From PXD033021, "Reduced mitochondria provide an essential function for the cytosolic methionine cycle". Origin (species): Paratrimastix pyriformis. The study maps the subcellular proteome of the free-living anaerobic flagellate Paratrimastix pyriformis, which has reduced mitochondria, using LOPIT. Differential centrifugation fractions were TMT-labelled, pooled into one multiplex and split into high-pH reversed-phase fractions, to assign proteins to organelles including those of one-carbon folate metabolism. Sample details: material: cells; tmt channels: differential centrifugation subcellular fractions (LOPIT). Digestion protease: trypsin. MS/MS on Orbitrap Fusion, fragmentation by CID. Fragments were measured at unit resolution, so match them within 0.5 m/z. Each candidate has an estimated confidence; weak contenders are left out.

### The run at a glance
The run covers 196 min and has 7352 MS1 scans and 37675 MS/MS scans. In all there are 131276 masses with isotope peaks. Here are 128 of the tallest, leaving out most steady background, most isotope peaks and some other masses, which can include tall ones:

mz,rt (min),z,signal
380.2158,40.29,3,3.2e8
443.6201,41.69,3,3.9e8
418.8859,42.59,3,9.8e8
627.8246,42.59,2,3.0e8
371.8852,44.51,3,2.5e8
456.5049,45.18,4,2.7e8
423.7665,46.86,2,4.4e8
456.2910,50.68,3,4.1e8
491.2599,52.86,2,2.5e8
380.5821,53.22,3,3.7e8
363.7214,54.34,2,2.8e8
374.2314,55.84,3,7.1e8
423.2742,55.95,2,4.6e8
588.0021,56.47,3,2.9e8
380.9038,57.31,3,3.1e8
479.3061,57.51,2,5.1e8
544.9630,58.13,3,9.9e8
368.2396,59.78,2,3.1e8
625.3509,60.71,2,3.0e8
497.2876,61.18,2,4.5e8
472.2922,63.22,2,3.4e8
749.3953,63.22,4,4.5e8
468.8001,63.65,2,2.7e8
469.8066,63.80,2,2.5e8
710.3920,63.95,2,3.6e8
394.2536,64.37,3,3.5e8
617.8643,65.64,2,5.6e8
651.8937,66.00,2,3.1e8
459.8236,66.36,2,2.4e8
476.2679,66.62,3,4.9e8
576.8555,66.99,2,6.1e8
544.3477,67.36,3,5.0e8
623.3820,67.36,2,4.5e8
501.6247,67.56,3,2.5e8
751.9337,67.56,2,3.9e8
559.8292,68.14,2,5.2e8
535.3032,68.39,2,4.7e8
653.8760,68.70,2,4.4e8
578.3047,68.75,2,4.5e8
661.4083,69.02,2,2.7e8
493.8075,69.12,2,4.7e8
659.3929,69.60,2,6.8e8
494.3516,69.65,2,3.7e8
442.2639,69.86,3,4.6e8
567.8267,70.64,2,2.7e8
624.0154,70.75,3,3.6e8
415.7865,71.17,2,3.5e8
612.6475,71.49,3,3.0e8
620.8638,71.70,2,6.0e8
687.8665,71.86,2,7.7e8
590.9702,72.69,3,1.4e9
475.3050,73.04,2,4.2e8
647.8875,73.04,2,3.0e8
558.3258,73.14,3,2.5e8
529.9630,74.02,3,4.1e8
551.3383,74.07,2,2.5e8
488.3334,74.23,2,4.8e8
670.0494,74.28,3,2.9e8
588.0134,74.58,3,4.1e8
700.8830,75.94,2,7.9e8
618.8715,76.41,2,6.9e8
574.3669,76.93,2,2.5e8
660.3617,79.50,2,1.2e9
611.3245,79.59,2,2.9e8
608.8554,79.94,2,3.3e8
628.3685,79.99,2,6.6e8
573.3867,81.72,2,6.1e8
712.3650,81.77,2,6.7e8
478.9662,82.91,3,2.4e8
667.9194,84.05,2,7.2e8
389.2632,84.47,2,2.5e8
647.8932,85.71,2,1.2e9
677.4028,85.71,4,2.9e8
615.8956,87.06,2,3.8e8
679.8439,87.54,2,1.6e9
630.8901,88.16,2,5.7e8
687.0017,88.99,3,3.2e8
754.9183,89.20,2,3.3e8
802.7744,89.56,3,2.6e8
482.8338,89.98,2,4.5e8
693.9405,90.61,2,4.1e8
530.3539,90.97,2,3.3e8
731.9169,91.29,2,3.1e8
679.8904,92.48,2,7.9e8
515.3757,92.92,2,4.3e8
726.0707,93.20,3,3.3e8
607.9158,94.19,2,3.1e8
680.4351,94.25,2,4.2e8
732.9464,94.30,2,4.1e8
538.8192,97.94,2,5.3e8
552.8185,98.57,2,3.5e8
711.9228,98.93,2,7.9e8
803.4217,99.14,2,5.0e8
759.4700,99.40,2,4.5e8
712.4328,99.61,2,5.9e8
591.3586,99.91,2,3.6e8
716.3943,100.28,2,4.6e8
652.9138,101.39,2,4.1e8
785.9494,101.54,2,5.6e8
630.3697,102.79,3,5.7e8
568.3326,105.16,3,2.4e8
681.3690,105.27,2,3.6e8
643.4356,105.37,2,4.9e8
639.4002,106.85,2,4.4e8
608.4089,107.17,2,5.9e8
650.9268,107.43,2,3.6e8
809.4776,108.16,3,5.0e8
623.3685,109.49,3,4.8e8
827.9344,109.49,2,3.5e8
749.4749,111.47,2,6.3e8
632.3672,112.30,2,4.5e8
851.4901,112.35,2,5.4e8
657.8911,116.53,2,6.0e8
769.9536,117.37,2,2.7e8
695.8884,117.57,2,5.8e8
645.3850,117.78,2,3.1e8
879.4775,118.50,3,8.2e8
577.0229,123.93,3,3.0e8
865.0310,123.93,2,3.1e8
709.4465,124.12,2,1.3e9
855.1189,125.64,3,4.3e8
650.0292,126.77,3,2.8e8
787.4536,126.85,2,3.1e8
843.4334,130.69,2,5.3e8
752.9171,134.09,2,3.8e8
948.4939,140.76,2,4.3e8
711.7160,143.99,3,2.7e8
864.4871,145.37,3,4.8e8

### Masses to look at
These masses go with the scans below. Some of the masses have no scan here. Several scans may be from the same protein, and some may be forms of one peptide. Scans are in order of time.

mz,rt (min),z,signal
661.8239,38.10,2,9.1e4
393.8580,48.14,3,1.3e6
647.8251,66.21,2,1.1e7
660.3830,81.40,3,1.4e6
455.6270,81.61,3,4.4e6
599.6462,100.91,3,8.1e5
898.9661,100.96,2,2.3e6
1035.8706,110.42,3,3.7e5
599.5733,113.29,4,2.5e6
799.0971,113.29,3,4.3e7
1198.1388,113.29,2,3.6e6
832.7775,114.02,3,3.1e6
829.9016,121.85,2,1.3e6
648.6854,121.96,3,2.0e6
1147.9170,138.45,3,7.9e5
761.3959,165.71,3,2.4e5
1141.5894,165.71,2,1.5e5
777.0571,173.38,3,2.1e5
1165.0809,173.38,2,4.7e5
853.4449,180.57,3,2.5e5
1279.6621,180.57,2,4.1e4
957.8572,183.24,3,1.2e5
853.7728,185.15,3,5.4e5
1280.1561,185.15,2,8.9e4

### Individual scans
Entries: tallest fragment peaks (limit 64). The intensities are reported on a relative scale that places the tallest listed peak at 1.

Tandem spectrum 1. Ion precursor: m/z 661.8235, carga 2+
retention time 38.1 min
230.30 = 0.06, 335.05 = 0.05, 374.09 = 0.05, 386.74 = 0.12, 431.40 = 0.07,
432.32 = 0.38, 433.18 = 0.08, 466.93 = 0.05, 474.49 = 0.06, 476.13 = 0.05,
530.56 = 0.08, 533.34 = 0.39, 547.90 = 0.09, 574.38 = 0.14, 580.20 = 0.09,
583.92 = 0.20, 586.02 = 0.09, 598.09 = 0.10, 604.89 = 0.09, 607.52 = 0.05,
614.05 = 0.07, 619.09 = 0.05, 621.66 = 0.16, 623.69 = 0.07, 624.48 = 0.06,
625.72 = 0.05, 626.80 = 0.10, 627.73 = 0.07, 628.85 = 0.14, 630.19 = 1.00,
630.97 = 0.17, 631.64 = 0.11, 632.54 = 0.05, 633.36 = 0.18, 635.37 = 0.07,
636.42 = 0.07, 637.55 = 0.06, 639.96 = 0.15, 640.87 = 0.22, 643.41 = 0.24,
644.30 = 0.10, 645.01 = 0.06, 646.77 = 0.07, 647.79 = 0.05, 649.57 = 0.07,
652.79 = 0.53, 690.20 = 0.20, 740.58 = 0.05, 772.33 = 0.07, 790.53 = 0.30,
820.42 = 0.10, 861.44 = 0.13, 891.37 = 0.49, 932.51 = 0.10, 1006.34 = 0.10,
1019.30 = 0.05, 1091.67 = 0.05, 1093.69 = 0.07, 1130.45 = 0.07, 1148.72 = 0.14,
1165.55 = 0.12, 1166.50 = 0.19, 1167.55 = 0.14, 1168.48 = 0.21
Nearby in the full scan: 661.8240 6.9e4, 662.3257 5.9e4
Peptide call: (tmt)-SDAASEAASER
Confidence: almost certain
Competing matches: none close
Source protein: Uncharacterized protein (PAPYR_1039, A0ABQ8UXB4)
Interpreted peaks: 432.32 -> b2 | 433.18 -> b2 13C | 533.34 -> y5 | 574.38 -> b4 | 633.36 -> a5 | 643.41 -> b5-H2O | 644.30 -> b5-H2O 13C | 652.79 -> p-H2O++ | 790.53 -> b6 | 820.42 -> y8 | 861.44 -> b7 | 891.37 -> y9 | 932.51 -> b8 | 1148.72 -> b10

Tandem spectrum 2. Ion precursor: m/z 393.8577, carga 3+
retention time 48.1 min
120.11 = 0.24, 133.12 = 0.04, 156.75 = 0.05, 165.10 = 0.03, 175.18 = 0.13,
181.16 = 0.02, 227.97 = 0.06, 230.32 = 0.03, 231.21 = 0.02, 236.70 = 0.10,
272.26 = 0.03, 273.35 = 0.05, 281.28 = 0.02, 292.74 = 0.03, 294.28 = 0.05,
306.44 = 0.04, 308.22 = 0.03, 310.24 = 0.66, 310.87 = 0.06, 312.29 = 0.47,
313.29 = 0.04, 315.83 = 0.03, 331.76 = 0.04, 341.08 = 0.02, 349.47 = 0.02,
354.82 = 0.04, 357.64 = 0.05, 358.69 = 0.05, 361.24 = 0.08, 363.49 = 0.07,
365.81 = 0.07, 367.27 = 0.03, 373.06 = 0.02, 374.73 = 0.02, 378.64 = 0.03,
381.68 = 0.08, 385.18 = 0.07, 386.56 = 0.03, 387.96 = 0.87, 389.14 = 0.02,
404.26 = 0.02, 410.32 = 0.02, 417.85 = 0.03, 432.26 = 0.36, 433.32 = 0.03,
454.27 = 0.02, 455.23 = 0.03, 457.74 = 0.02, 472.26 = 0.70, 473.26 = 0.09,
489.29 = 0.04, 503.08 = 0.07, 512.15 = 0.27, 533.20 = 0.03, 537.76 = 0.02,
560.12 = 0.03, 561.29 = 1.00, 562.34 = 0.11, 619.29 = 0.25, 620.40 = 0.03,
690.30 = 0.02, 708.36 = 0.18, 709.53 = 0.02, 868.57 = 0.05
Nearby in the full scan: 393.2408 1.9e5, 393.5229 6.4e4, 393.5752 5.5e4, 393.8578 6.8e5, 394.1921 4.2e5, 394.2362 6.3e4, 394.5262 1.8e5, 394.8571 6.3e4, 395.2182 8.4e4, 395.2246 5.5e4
Peptide call: (tmt)-MSIM(ox)C(cam)HR
Confidence: about even
Competing matches: none close
Source protein: DNA-directed RNA polymerase subunit (PAPYR_1199, A0ABQ8UWU1), if the peptide is right
Interpreted peaks: 175.18 -> y1 | 236.70 -> y3++ | 310.24 -> y4++ | 312.29 -> y2 | 354.82 -> b4++ | 361.24 -> b1 | 387.96 -> p-H2O+++ | 454.27 -> y3-H2O | 455.23 -> y3-NH3 | 472.26 -> y3 | 473.26 -> y3 13C | 561.29 -> b3 | 562.34 -> b3 13C | 619.29 -> y4 | 620.40 -> y4 13C | 708.36 -> b4 | 709.53 -> b4 13C | 868.57 -> b5

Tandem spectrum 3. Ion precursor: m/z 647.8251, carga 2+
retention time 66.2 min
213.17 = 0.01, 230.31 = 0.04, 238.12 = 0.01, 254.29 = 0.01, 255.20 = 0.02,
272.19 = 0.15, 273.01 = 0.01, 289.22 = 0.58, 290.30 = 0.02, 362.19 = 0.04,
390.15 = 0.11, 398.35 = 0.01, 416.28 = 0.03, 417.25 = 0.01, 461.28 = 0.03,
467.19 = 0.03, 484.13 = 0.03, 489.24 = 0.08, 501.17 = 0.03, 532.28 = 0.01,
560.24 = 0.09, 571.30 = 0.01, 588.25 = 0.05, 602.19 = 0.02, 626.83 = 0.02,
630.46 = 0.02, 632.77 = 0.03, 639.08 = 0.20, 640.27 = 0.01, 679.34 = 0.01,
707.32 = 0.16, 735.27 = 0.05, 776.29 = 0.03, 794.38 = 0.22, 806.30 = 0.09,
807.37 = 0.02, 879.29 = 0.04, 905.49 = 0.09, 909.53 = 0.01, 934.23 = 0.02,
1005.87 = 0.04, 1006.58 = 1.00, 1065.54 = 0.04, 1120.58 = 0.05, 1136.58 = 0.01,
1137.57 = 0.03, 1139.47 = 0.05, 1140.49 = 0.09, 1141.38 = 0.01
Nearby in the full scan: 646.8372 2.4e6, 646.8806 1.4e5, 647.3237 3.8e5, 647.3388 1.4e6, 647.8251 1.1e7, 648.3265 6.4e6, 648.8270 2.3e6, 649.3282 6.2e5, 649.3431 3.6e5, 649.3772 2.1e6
Peptide call: (tmt)-C(cam)VAFSPDNR
Confidence: almost certain
Competing matches: none close
Source protein: Guanine nucleotide-binding protein (PAPYR_234, A0ABQ8UVT2)
Interpreted peaks: 272.19 -> y2-NH3 | 289.22 -> y2 | 362.19 -> a1 | 390.15 -> b1 | 461.28 -> a2 | 484.13 -> y4-NH3 | 489.24 -> b2 | 501.17 -> y4 | 532.28 -> a3 | 560.24 -> b3 | 588.25 -> y5 | 639.08 -> p-H2O++ | 707.32 -> b4 | 735.27 -> y6 | 776.29 -> b5-H2O | 794.38 -> b5 | 806.30 -> y7 | 807.37 -> y7 13C | 905.49 -> y8 | 1006.58 -> b7 | 1120.58 -> b8

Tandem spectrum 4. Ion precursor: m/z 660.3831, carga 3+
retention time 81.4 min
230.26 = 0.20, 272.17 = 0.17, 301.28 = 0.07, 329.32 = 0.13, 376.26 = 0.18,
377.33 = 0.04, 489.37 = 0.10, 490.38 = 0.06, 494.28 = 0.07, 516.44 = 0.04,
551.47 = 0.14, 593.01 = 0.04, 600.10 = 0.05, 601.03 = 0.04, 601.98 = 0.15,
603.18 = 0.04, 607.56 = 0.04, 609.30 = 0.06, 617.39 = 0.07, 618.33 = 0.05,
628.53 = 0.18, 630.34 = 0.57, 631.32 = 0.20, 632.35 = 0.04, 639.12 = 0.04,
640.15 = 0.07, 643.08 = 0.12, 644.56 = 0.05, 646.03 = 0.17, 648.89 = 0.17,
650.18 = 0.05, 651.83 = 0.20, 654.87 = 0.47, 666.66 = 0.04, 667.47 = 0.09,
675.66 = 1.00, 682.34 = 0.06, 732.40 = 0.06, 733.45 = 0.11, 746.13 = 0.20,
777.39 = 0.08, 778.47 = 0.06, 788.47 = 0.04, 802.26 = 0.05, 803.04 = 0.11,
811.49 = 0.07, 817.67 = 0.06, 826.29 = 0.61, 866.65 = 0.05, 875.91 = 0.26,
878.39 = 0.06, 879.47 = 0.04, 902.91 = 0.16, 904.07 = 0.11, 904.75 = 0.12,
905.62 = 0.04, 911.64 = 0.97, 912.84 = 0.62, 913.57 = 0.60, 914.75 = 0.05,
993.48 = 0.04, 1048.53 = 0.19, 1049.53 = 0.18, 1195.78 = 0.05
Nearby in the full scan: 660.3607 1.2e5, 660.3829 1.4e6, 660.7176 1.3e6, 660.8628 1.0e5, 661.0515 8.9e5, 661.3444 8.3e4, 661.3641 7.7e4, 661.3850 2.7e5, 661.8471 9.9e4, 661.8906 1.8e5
Peptide call: (tmt)-VWDK(tmt)NTC(cam)QLK(tmt)
Confidence: almost certain
Competing matches: none close
Source protein: Guanine nucleotide-binding protein (PAPYR_234, A0ABQ8UVT2)
Interpreted peaks: 301.28 -> a1 | 329.32 -> b1 | 376.26 -> y1 | 377.33 -> y1 13C | 489.37 -> y2 | 494.28 -> b4++ | 551.47 -> b5++ | 601.98 -> b6++ | 617.39 -> y3 | 630.34 -> b3 | 631.32 -> b3 13C | 675.66 -> y7++ | 746.13 -> b8++ | 777.39 -> y4 | 826.29 -> y9++ | 878.39 -> y5 | 879.47 -> y5 13C

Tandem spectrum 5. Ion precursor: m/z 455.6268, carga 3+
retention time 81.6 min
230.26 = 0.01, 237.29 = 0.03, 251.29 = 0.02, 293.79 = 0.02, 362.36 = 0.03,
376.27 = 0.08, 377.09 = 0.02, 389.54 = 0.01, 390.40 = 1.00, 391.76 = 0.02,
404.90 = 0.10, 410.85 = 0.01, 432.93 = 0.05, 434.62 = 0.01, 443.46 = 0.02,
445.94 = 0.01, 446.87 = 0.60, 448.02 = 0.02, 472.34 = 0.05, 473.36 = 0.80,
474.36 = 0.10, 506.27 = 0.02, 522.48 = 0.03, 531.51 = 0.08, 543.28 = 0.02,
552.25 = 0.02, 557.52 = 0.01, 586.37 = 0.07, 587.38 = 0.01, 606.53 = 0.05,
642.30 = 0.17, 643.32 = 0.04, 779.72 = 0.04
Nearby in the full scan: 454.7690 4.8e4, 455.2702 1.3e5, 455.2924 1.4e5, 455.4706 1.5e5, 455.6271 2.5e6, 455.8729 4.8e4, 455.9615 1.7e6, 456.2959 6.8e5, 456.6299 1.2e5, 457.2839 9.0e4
Peptide call: (tmt)-EIAVHLPK(tmt)
Confidence: almost certain
Competing matches: none close
Source protein: DNA-directed RNA polymerase subunit (PAPYR_1199, A0ABQ8UWU1)
Interpreted peaks: 362.36 -> y4++ | 376.27 -> y1 | 377.09 -> y1 13C | 390.40 -> b5++ | 446.87 -> b6++ | 472.34 -> b2 | 473.36 -> y2 | 474.36 -> y2 13C | 543.28 -> b3 | 586.37 -> y3 | 587.38 -> y3 13C | 642.30 -> b4 | 643.32 -> b4 13C

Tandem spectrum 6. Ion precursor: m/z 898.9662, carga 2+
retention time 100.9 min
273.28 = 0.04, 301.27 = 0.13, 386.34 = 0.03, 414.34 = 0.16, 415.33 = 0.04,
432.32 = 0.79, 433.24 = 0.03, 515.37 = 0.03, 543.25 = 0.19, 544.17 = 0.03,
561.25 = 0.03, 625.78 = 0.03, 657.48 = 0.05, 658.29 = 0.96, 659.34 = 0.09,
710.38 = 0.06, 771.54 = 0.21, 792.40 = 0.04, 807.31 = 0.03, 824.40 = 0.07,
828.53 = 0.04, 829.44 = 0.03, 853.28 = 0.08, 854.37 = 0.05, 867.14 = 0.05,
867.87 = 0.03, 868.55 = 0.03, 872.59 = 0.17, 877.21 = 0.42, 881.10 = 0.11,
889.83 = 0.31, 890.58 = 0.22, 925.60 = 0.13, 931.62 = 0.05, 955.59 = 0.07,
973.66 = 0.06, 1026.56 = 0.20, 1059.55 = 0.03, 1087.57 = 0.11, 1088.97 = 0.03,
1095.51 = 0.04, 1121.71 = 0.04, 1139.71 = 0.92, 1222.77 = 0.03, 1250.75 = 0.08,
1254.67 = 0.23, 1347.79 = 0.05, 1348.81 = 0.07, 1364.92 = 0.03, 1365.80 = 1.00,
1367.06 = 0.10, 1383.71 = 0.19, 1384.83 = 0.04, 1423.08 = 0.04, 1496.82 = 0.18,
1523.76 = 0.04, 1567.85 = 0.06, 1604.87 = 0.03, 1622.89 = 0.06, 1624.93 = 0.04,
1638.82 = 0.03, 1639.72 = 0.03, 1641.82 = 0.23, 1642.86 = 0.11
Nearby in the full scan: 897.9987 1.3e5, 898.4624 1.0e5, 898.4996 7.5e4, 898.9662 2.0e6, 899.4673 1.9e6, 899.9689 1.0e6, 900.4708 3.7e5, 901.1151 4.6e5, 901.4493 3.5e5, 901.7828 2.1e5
Peptide call: (tmt)-ALEDLTTNYDGTVR
Confidence: almost certain
Competing matches: none close
Source protein: DNA-directed RNA polymerase subunit (PAPYR_1199, A0ABQ8UWU1)
Interpreted peaks: 273.28 -> a1 | 301.27 -> b1 | 386.34 -> a2 | 414.34 -> b2 | 432.32 -> y4 | 433.24 -> y4 13C | 515.37 -> a3 | 543.25 -> b3 | 544.17 -> b3 13C | 658.29 -> b4 | 659.34 -> b4 13C | 710.38 -> y6 | 771.54 -> b5 | 824.40 -> y7 | 872.59 -> b6 | 889.83 -> p-H2O++ | 925.60 -> y8 | 955.59 -> b7-H2O | 973.66 -> b7 | 1026.56 -> y9 | 1087.57 -> b8 | 1121.71 -> y10-H2O | 1139.71 -> y10 | 1222.77 -> a9 | 1250.75 -> b9 | 1254.67 -> y11 | 1347.79 -> b10-H2O | 1348.81 -> b10-NH3 | 1365.80 -> b10 | 1383.71 -> y12 | 1384.83 -> y12 13C | 1496.82 -> y13 | 1523.76 -> b12 | 1604.87 -> b13-H2O | 1622.89 -> b13

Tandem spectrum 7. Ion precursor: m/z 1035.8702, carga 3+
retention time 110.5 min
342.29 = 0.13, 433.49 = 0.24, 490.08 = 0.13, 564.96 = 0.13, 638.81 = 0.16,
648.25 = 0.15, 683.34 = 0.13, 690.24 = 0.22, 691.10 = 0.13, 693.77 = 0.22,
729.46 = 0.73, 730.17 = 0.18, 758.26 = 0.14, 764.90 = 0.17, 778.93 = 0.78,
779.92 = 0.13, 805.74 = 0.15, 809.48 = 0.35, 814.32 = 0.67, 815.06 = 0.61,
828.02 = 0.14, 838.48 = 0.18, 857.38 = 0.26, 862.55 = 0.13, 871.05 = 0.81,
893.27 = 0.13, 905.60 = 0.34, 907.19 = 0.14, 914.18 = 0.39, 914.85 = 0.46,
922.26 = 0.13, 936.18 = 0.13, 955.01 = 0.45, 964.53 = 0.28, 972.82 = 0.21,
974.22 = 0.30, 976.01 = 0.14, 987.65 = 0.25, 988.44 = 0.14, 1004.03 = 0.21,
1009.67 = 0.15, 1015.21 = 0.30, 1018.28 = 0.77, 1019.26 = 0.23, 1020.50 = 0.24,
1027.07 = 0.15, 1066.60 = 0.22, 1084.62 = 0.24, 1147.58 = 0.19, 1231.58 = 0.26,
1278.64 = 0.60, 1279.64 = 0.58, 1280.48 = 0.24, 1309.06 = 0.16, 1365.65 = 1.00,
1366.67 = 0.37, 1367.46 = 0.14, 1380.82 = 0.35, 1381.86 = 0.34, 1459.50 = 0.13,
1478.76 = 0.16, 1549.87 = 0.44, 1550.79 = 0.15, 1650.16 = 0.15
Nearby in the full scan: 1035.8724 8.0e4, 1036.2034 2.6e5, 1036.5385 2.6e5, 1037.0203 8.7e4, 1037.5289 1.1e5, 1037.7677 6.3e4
Peptide call: unidentified

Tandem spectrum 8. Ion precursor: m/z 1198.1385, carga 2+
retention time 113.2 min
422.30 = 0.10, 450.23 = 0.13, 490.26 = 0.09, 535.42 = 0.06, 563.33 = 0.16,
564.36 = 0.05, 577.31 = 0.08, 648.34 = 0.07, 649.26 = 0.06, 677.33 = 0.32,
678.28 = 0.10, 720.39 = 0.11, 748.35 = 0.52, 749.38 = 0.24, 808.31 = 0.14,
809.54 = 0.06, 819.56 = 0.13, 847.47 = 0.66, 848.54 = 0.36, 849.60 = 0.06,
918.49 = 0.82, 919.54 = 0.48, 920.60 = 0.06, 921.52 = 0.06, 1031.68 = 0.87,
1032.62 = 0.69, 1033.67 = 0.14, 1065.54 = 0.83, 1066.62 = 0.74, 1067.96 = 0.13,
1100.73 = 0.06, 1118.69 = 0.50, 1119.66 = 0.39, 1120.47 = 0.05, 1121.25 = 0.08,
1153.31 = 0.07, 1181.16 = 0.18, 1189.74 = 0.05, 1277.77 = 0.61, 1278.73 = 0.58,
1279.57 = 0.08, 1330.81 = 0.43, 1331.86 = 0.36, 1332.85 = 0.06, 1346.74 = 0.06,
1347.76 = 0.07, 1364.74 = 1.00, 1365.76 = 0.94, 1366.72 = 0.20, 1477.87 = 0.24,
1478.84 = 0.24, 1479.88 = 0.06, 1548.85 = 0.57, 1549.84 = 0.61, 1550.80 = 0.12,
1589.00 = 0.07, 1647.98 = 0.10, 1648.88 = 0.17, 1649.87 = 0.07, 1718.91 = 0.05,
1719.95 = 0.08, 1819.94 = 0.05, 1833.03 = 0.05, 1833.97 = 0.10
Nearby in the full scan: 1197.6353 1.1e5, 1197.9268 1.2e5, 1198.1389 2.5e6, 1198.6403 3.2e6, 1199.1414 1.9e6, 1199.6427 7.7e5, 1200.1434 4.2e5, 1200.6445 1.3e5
Peptide call: (tmt)-GYINAVAISPDGSLC(cam)ASGGK(tmt)
Confidence: almost certain
Competing matches: none close
Source protein: Guanine nucleotide-binding protein (PAPYR_234, A0ABQ8UVT2)
Interpreted peaks: 422.30 -> a2 | 450.23 -> b2 | 490.26 -> y3 | 535.42 -> a3 | 563.33 -> b3 | 564.36 -> b3 13C | 577.31 -> y4 | 648.34 -> y5 | 677.33 -> b4 | 678.28 -> b4 13C | 720.39 -> a5 | 748.35 -> b5 | 749.38 -> b5 13C | 808.31 -> y6 | 819.56 -> a6 | 847.47 -> b6 | 848.54 -> b6 13C | 918.49 -> b7 | 919.54 -> b7 13C | 1031.68 -> b8 | 1032.62 -> b8 13C | 1065.54 -> y9 | 1100.73 -> b9-H2O | 1118.69 -> b9 | 1119.66 -> b9 13C | 1277.77 -> y11 | 1278.73 -> y11 13C | 1330.81 -> b11 | 1331.86 -> b11 13C | 1346.74 -> y12-H2O | 1347.76 -> y12-NH3 | 1364.74 -> y12 | 1365.76 -> y12 13C | 1477.87 -> y13 | 1478.84 -> y13 13C | 1548.85 -> y14 | 1549.84 -> y14 13C | 1647.98 -> y15 | 1718.91 -> y16 | 1719.95 -> a15 | 1833.03 -> y17

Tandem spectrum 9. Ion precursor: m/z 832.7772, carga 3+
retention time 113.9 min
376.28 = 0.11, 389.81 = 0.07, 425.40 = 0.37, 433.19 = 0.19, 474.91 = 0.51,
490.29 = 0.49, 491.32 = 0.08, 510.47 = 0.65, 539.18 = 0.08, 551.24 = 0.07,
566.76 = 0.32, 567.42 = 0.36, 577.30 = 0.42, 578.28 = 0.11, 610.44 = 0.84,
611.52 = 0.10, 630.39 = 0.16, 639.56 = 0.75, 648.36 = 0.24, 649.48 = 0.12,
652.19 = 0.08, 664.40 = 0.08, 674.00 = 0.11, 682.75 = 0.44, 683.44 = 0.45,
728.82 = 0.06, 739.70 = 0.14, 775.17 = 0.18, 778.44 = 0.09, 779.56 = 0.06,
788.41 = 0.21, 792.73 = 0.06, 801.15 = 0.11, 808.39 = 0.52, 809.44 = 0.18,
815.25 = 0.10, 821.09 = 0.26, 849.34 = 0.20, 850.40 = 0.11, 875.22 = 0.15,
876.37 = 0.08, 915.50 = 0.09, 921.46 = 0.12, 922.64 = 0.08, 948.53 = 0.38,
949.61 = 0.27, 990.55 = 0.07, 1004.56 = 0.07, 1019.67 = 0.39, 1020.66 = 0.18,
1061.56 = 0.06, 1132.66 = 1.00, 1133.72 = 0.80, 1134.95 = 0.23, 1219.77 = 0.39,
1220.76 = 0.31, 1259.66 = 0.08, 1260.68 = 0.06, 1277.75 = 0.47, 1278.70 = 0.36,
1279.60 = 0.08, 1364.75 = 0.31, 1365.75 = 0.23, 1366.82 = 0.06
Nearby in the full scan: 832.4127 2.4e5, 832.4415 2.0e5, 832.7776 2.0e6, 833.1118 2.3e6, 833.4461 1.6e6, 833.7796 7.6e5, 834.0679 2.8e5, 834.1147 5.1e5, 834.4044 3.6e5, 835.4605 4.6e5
Compared with scan 8, this peptide measures about 101.05 Da heavier. Recurring here: that scan's y3, y4, y5, y6, y11 and y12. Shifted by that mass: that scan's b2 to 551.24 (b3 here), b3 to 664.40 (b4 here), b4 to 778.44 (b5 here), b5 to 849.34 (b6 here), b6 to 948.53 (b7 here).
Peptide call: (tmt)-TGYINAVAISPDGSLC(cam)ASGGK(tmt)
Confidence: almost certain
Competing matches: none close
Source protein: Guanine nucleotide-binding protein (PAPYR_234, A0ABQ8UVT2)
Interpreted peaks: 376.28 -> y1 | 389.81 -> b5++ | 433.19 -> y2 | 490.29 -> y3 | 491.32 -> y3 13C | 551.24 -> b3 | 577.30 -> y4 | 578.28 -> y4 13C | 610.44 -> b10++ | 630.39 -> y5-H2O or y11-H2O++ | 639.56 -> y11++ | 648.36 -> y5 | 649.48 -> y5 13C | 664.40 -> b4 | 674.00 -> y12-H2O++ | 682.75 -> y12++ | 739.70 -> y13++ | 775.17 -> y14++ | 778.44 -> b5 | 788.41 -> b14++ | 808.39 -> y6 | 809.44 -> y6 13C | 849.34 -> b6 | 850.40 -> b6 13C | 921.46 -> y7 | 922.64 -> y7 13C | 948.53 -> b7 | 949.61 -> b7 13C | 990.55 -> y8-H2O | 1019.67 -> b8 | 1020.66 -> b8 13C | 1132.66 -> b9 | 1133.72 -> b9 13C | 1219.77 -> b10 | 1220.76 -> b10 13C | 1259.66 -> y11-H2O | 1260.68 -> y11-H2O 13C | 1277.75 -> y11 | 1278.70 -> y11 13C | 1364.75 -> y12 | 1365.75 -> y12 13C

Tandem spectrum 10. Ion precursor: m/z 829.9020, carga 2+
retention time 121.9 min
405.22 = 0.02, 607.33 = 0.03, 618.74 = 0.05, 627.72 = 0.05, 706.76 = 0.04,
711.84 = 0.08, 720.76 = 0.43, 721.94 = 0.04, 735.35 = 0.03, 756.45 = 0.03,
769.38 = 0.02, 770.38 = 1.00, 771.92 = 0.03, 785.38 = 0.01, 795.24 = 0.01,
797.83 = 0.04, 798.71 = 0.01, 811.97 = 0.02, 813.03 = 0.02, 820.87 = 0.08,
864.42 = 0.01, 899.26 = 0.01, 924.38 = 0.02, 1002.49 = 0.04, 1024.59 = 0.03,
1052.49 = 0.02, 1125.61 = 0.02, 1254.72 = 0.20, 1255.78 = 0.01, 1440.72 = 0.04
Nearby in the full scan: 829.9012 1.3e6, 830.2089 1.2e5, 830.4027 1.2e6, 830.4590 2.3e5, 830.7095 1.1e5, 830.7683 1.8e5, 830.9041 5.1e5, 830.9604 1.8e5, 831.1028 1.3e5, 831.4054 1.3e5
Peptide call: (tmt)-YTIQEC(cam)TEWVT
Confidence: almost certain
Competing matches: none close
Source protein: Guanine nucleotide-binding protein (PAPYR_234, A0ABQ8UVT2)
Interpreted peaks: 405.22 -> y3 | 607.33 -> b3 | 735.35 -> b4 | 820.87 -> p-H2O++ | 864.42 -> b5 | 1024.59 -> b6 | 1125.61 -> b7 | 1254.72 -> b8 | 1255.78 -> b8 13C | 1440.72 -> b9

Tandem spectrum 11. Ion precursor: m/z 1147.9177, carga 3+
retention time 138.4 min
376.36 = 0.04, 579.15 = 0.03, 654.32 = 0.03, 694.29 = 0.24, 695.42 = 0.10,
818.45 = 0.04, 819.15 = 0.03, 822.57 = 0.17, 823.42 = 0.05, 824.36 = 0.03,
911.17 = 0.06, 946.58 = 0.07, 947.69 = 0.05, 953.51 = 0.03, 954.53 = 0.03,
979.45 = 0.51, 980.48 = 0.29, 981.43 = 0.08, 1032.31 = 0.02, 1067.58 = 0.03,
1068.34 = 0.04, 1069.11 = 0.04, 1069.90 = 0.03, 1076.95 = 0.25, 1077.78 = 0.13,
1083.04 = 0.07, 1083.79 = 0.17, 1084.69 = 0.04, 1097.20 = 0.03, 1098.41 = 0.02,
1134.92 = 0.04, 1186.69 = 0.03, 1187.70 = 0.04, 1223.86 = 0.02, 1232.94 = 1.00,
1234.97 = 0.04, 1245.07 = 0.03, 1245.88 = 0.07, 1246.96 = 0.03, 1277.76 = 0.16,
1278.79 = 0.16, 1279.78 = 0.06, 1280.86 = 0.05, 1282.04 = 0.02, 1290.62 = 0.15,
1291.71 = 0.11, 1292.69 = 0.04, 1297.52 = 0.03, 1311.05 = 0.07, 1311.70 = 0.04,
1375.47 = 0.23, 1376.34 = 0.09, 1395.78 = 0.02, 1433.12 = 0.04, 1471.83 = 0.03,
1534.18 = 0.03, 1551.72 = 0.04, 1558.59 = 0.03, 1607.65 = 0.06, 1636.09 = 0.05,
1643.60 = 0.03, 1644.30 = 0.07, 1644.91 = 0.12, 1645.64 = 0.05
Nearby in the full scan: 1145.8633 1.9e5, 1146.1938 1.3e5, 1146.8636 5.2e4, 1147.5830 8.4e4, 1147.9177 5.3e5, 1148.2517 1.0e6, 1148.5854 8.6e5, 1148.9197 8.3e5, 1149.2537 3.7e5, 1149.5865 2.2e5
Peptide call: (tmt)-YGEDGLDPVDMEAGEK(tmt)PINMPAFMK(tmt)
Confidence: almost certain
Competing matches: none close
Source protein: DNA-directed RNA polymerase subunit (PAPYR_1199, A0ABQ8UWU1)
Interpreted peaks: 376.36 -> y1 | 654.32 -> y3 | 694.29 -> b4 | 695.42 -> b4 13C | 822.57 -> y5 | 823.42 -> y5 13C | 946.58 -> y13++ | 953.51 -> y6 | 979.45 -> b7 | 980.48 -> b7 13C | 1067.58 -> y7 | 1076.95 -> y15++ | 1083.04 -> b16++ | 1245.07 -> b19++ | 1277.76 -> y9 | 1290.62 -> b10 | 1291.71 -> b10 13C

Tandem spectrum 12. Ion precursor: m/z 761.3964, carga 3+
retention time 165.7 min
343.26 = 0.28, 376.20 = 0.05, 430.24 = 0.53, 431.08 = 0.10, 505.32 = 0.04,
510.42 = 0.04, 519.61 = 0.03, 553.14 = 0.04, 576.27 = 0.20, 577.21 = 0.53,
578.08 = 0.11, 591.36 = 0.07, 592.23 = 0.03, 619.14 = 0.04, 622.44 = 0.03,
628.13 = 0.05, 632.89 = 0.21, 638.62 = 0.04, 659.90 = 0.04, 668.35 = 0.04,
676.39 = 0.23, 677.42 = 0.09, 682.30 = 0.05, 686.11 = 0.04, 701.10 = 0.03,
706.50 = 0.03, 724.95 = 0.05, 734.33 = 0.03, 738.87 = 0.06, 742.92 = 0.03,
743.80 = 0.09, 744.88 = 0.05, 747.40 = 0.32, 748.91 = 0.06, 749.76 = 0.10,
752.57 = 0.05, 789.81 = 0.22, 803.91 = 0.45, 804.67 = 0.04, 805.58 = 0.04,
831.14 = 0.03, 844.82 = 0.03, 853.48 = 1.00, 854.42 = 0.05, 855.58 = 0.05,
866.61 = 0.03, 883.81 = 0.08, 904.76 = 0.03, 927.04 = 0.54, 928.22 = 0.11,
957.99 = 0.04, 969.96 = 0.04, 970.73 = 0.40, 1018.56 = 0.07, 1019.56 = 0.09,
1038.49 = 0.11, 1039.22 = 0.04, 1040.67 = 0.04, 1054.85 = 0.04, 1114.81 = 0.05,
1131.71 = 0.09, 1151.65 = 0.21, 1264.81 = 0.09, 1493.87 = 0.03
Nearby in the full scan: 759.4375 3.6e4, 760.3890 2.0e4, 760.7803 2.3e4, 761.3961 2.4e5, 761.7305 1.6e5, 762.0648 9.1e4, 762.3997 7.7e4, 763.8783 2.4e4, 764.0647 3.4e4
Peptide call: (tmt)-FTLDC(cam)GDIINDLVFSPAR
Confidence: almost certain
Competing matches: none close
Source protein: Guanine nucleotide-binding protein (PAPYR_234, A0ABQ8UVT2)
Interpreted peaks: 343.26 -> y3 | 430.24 -> y4 | 431.08 -> y4 13C | 576.27 -> b8++ | 577.21 -> y5 | 578.08 -> y5 13C | 591.36 -> b3 | 592.23 -> b3 13C | 632.89 -> b9++ | 676.39 -> y6 | 677.42 -> y6 13C | 706.50 -> b4 | 747.40 -> b11++ | 803.91 -> b12++ | 853.48 -> b13++ | 927.04 -> b14++ | 970.73 -> b15++ | 1018.56 -> y9 | 1038.49 -> b7 | 1131.71 -> y10 | 1151.65 -> b8 | 1264.81 -> b9 | 1493.87 -> b11

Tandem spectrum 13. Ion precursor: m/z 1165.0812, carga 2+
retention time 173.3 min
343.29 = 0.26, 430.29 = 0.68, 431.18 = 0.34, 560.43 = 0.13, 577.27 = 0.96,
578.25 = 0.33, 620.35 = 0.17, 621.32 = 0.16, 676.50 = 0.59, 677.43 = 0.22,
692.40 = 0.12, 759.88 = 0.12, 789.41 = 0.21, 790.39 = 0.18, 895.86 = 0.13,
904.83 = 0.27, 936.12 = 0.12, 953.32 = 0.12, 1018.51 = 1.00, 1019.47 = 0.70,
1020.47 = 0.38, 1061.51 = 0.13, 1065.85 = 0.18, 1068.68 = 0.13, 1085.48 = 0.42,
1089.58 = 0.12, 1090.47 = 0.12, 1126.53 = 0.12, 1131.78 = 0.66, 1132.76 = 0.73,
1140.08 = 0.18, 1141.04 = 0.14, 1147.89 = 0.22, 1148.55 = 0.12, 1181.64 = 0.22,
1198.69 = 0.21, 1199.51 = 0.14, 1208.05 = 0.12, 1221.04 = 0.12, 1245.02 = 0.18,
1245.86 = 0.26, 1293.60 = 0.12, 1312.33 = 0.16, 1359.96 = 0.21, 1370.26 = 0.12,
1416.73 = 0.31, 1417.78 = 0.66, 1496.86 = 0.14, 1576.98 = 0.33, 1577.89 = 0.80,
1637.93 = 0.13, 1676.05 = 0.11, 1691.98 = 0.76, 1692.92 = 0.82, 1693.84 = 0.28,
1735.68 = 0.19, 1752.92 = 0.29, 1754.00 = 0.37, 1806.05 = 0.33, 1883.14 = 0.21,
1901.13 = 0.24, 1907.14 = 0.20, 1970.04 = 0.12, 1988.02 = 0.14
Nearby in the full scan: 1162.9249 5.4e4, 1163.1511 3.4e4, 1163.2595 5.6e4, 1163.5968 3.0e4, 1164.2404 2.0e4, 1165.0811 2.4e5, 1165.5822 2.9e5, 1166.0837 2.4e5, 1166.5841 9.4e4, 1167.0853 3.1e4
Relative to scan 12, this peptide measures about 46.98 Da heavier. Recurring here: that scan's y3, y4, y5, y6, y9 and y10. Shifted by that mass: that scan's b7 to 1085.48 (b9 here), b8 to 1198.69 (b10 here).
Peptide call: YLFTLDC(cam)GDIINDLVFSPAR
Confidence: almost certain
Competing matches: none close
Source protein: Guanine nucleotide-binding protein (PAPYR_234, A0ABQ8UVT2)
Interpreted peaks: 343.29 -> y3 | 430.29 -> y4 | 560.43 -> y5-NH3 | 577.27 -> y5 | 578.25 -> y5 13C | 620.35 -> b5-H2O | 676.50 -> y6 | 677.43 -> y6 13C | 789.41 -> y7 | 1018.51 -> y9 | 1019.47 -> y9 13C | 1085.48 -> b9 | 1131.78 -> y10 | 1198.69 -> b10 | 1199.51 -> b10 13C | 1293.60 -> b11-H2O | 1359.96 -> y12 | 1416.73 -> y13 | 1576.98 -> y14 | 1691.98 -> y15 | 1692.92 -> y15 13C | 1752.92 -> b15 | 1754.00 -> b15 13C | 1970.04 -> b17-NH3

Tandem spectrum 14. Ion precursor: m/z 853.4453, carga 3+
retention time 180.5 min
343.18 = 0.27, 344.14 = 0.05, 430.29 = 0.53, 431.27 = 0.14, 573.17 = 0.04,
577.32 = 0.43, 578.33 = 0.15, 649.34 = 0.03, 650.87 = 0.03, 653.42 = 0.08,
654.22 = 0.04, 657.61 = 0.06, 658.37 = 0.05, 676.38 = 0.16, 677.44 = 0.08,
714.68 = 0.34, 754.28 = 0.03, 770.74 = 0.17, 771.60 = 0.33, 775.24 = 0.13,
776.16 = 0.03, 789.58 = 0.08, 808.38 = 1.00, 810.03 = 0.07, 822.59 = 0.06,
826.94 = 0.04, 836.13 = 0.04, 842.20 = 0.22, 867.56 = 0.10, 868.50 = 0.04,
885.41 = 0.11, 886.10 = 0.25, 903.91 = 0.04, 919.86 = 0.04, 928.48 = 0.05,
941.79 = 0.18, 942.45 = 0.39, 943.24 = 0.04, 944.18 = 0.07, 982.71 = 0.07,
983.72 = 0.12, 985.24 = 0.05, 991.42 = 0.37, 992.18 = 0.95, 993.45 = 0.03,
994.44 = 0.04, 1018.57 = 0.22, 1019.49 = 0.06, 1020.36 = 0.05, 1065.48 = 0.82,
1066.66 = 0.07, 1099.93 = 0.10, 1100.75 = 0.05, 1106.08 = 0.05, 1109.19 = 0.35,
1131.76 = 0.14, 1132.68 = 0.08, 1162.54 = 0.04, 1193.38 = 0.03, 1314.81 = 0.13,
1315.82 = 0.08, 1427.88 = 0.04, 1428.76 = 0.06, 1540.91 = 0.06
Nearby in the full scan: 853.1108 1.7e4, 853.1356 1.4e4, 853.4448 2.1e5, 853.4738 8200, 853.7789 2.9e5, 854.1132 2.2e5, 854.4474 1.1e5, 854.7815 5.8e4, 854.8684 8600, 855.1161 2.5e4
Relative to scan 13, the neutral mass is about 229.17 Da heavier. Recurring here: scan 13's y3, y4, y5, y6, y7, y9 and y10. Shifted by that mass: that scan's b9 to 1314.81, b10 to 1427.88.
Peptide call: (tmt)-YLFTLDC(cam)GDIINDLVFSPAR
Confidence: almost certain
Competing matches: none close
Source protein: Guanine nucleotide-binding protein (PAPYR_234, A0ABQ8UVT2)
Interpreted peaks: 343.18 -> y3 | 430.29 -> y4 | 431.27 -> y4 13C | 577.32 -> y5 | 578.33 -> y5 13C | 653.42 -> b3 | 676.38 -> y6 | 677.44 -> y6 13C | 714.68 -> b10++ | 770.74 -> b11++ | 789.58 -> y7 | 867.56 -> b5 | 868.50 -> b5 13C | 885.41 -> b13++ | 942.45 -> b14++ | 991.42 -> b15++ | 1018.57 -> y9 | 1019.49 -> y9 13C | 1065.48 -> b16++ | 1131.76 -> y10 | 1132.68 -> y10 13C | 1314.81 -> b9 | 1315.82 -> b9 13C | 1427.88 -> b10 | 1540.91 -> b11

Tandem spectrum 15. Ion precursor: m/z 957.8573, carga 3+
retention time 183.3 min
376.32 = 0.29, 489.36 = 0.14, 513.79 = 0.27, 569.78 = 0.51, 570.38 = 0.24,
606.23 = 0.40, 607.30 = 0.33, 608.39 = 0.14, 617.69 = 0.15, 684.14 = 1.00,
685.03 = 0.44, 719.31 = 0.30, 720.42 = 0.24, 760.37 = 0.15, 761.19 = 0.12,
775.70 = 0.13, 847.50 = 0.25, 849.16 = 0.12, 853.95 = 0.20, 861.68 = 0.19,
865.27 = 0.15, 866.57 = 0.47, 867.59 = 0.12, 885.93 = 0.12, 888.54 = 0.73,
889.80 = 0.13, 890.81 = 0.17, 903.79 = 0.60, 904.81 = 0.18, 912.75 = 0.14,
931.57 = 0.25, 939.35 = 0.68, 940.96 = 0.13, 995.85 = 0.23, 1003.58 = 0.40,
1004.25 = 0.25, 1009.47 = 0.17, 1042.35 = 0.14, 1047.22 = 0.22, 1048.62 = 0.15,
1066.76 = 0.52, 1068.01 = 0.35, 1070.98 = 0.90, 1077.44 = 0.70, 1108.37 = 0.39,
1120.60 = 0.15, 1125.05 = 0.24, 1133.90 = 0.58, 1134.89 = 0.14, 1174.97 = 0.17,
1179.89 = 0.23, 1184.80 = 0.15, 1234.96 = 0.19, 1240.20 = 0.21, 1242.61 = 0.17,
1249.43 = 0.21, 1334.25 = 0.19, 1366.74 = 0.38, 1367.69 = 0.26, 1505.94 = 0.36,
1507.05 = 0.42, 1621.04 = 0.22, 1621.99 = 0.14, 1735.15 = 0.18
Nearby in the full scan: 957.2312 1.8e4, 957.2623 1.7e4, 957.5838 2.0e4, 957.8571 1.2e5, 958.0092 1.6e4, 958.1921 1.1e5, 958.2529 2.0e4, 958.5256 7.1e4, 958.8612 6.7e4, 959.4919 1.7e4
Peptide call: (tmt)-DFDAPLHLLDPTQLAEFLTEK(tmt)
Confidence: almost certain
Competing matches: none close
Source protein: Uncharacterized protein (PAPYR_1039, A0ABQ8UXB4)
Interpreted peaks: 376.32 -> y1 | 569.78 -> b8++ | 606.23 -> y3 | 684.14 -> b10++ | 719.31 -> y4 | 866.57 -> y5 | 888.54 -> b6 | 903.79 -> b14++ | 939.35 -> b15++ | 1003.58 -> b16++ | 1048.62 -> y7-H2O | 1066.76 -> y7 | 1077.44 -> b17++ | 1120.60 -> b8-H2O | 1133.90 -> b18++ | 1366.74 -> b10 | 1367.69 -> b10 13C | 1505.94 -> y11 | 1507.05 -> y11 13C | 1621.04 -> y12 | 1621.99 -> y12 13C

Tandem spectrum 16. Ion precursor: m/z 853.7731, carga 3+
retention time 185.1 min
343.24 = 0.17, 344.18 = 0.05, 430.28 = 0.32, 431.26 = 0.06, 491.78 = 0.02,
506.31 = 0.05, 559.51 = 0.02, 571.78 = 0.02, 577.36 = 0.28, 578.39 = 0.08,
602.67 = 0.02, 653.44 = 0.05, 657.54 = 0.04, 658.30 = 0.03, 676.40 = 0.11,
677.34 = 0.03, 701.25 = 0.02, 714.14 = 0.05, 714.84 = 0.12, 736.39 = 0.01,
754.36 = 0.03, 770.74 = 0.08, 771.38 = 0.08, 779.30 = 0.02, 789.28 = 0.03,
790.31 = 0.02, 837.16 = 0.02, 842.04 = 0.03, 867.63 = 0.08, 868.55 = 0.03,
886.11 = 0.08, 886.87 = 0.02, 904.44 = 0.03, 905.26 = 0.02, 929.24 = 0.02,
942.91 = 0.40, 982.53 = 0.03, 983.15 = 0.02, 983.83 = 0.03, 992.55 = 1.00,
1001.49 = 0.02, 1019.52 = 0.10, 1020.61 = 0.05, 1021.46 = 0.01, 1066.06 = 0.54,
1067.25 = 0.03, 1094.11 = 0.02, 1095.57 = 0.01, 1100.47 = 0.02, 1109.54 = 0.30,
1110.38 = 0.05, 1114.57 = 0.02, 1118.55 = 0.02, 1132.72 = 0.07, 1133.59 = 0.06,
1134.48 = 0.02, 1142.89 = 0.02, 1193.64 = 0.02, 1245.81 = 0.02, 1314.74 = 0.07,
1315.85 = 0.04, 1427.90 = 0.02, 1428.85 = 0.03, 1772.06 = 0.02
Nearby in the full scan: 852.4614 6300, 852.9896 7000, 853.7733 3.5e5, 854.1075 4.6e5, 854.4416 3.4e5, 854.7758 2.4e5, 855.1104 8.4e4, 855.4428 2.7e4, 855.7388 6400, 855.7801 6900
Compared with scan 14, this peptide measures about 0.98 Da heavier. The peaks in common include that scan's b5, b9, b10++, b14++, y3, y4, y5 and y6.
Peptide call: (tmt)-YLFTLDC(cam)GDIIN(deam)DLVFSPAR
Confidence: highly likely
Competing matches: none close
Source protein: Guanine nucleotide-binding protein (PAPYR_234, A0ABQ8UVT2)
Interpreted peaks: 343.24 -> y3 | 430.28 -> y4 | 431.26 -> y4 13C | 506.31 -> b2 | 577.36 -> y5 | 578.39 -> y5 13C | 653.44 -> b3 | 676.40 -> y6 | 677.34 -> y6 13C | 714.84 -> b10++ | 754.36 -> b4 | 789.28 -> y14++ | 867.63 -> b5 | 868.55 -> b5 13C | 886.11 -> b13++ | 904.44 -> y8 | 942.91 -> b14++ | 982.53 -> b6 | 1019.52 -> y9 | 1020.61 -> y9 13C | 1109.54 -> b17++ | 1132.72 -> y10 | 1133.59 -> y10 13C | 1245.81 -> y11 | 1314.74 -> b9 | 1315.85 -> b9 13C

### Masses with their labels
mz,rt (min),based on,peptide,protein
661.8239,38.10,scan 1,(tmt)-SDAASEAASER,Uncharacterized protein (A0ABQ8UXB4)
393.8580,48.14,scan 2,(tmt)-MSIM(ox)C(cam)HR (uncertain),"DNA-directed RNA polymerase subunit (A0ABQ8UWU1), if the peptide is right"
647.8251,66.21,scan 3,(tmt)-C(cam)VAFSPDNR,Guanine nucleotide-binding protein (A0ABQ8UVT2)
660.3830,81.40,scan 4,(tmt)-VWDK(tmt)NTC(cam)QLK(tmt),Guanine nucleotide-binding protein (A0ABQ8UVT2)
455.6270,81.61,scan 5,(tmt)-EIAVHLPK(tmt),DNA-directed RNA polymerase subunit (A0ABQ8UWU1)
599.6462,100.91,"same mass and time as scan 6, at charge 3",(tmt)-ALEDLTTNYDGTVR,DNA-directed RNA polymerase subunit (A0ABQ8UWU1)
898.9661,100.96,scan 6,(tmt)-ALEDLTTNYDGTVR,DNA-directed RNA polymerase subunit (A0ABQ8UWU1)
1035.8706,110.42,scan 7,unassigned,-
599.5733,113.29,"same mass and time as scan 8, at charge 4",(tmt)-GYINAVAISPDGSLC(cam)ASGGK(tmt),Guanine nucleotide-binding protein (A0ABQ8UVT2)
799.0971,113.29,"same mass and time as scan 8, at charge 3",(tmt)-GYINAVAISPDGSLC(cam)ASGGK(tmt),Guanine nucleotide-binding protein (A0ABQ8UVT2)
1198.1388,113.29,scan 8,(tmt)-GYINAVAISPDGSLC(cam)ASGGK(tmt),Guanine nucleotide-binding protein (A0ABQ8UVT2)
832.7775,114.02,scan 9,(tmt)-TGYINAVAISPDGSLC(cam)ASGGK(tmt),Guanine nucleotide-binding protein (A0ABQ8UVT2)
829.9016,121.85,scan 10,(tmt)-YTIQEC(cam)TEWVT,Guanine nucleotide-binding protein (A0ABQ8UVT2)
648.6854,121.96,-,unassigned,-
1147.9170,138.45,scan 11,(tmt)-YGEDGLDPVDMEAGEK(tmt)PINMPAFMK(tmt),DNA-directed RNA polymerase subunit (A0ABQ8UWU1)
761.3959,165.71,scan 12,(tmt)-FTLDC(cam)GDIINDLVFSPAR,Guanine nucleotide-binding protein (A0ABQ8UVT2)
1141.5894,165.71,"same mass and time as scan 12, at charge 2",(tmt)-FTLDC(cam)GDIINDLVFSPAR,Guanine nucleotide-binding protein (A0ABQ8UVT2)
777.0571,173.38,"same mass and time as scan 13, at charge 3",YLFTLDC(cam)GDIINDLVFSPAR,Guanine nucleotide-binding protein (A0ABQ8UVT2)
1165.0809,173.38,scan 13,YLFTLDC(cam)GDIINDLVFSPAR,Guanine nucleotide-binding protein (A0ABQ8UVT2)
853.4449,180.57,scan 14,(tmt)-YLFTLDC(cam)GDIINDLVFSPAR,Guanine nucleotide-binding protein (A0ABQ8UVT2)
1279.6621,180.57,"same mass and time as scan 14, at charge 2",(tmt)-YLFTLDC(cam)GDIINDLVFSPAR,Guanine nucleotide-binding protein (A0ABQ8UVT2)
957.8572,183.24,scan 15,(tmt)-DFDAPLHLLDPTQLAEFLTEK(tmt),Uncharacterized protein (A0ABQ8UXB4)
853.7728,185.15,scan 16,(tmt)-YLFTLDC(cam)GDIIN(deam)DLVFSPAR,Guanine nucleotide-binding protein (A0ABQ8UVT2)
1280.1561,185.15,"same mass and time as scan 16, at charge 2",(tmt)-YLFTLDC(cam)GDIIN(deam)DLVFSPAR,Guanine nucleotide-binding protein (A0ABQ8UVT2)

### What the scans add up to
- Scans 1 and 15: 2 peptides of Uncharacterized protein (PAPYR_1039, A0ABQ8UXB4). These scans cover residues 42-62 and 597-607 of its 630 residues.
- Scans 3, 4, 8, 9, 10, 12, 13, 14 and 16: 7 peptides of Guanine nucleotide-binding protein (PAPYR_234, A0ABQ8UVT2). These scans cover residues 116-124, 146-156, 180-189, 196-216 and 230-249 of its 321 residues.
- Scans 5, 6 and 11: 3 peptides of DNA-directed RNA polymerase subunit (PAPYR_1199, A0ABQ8UWU1). These scans cover residues 196-203, 893-906 and 917-941 of its 1470 residues. Scan 2 may belong here too.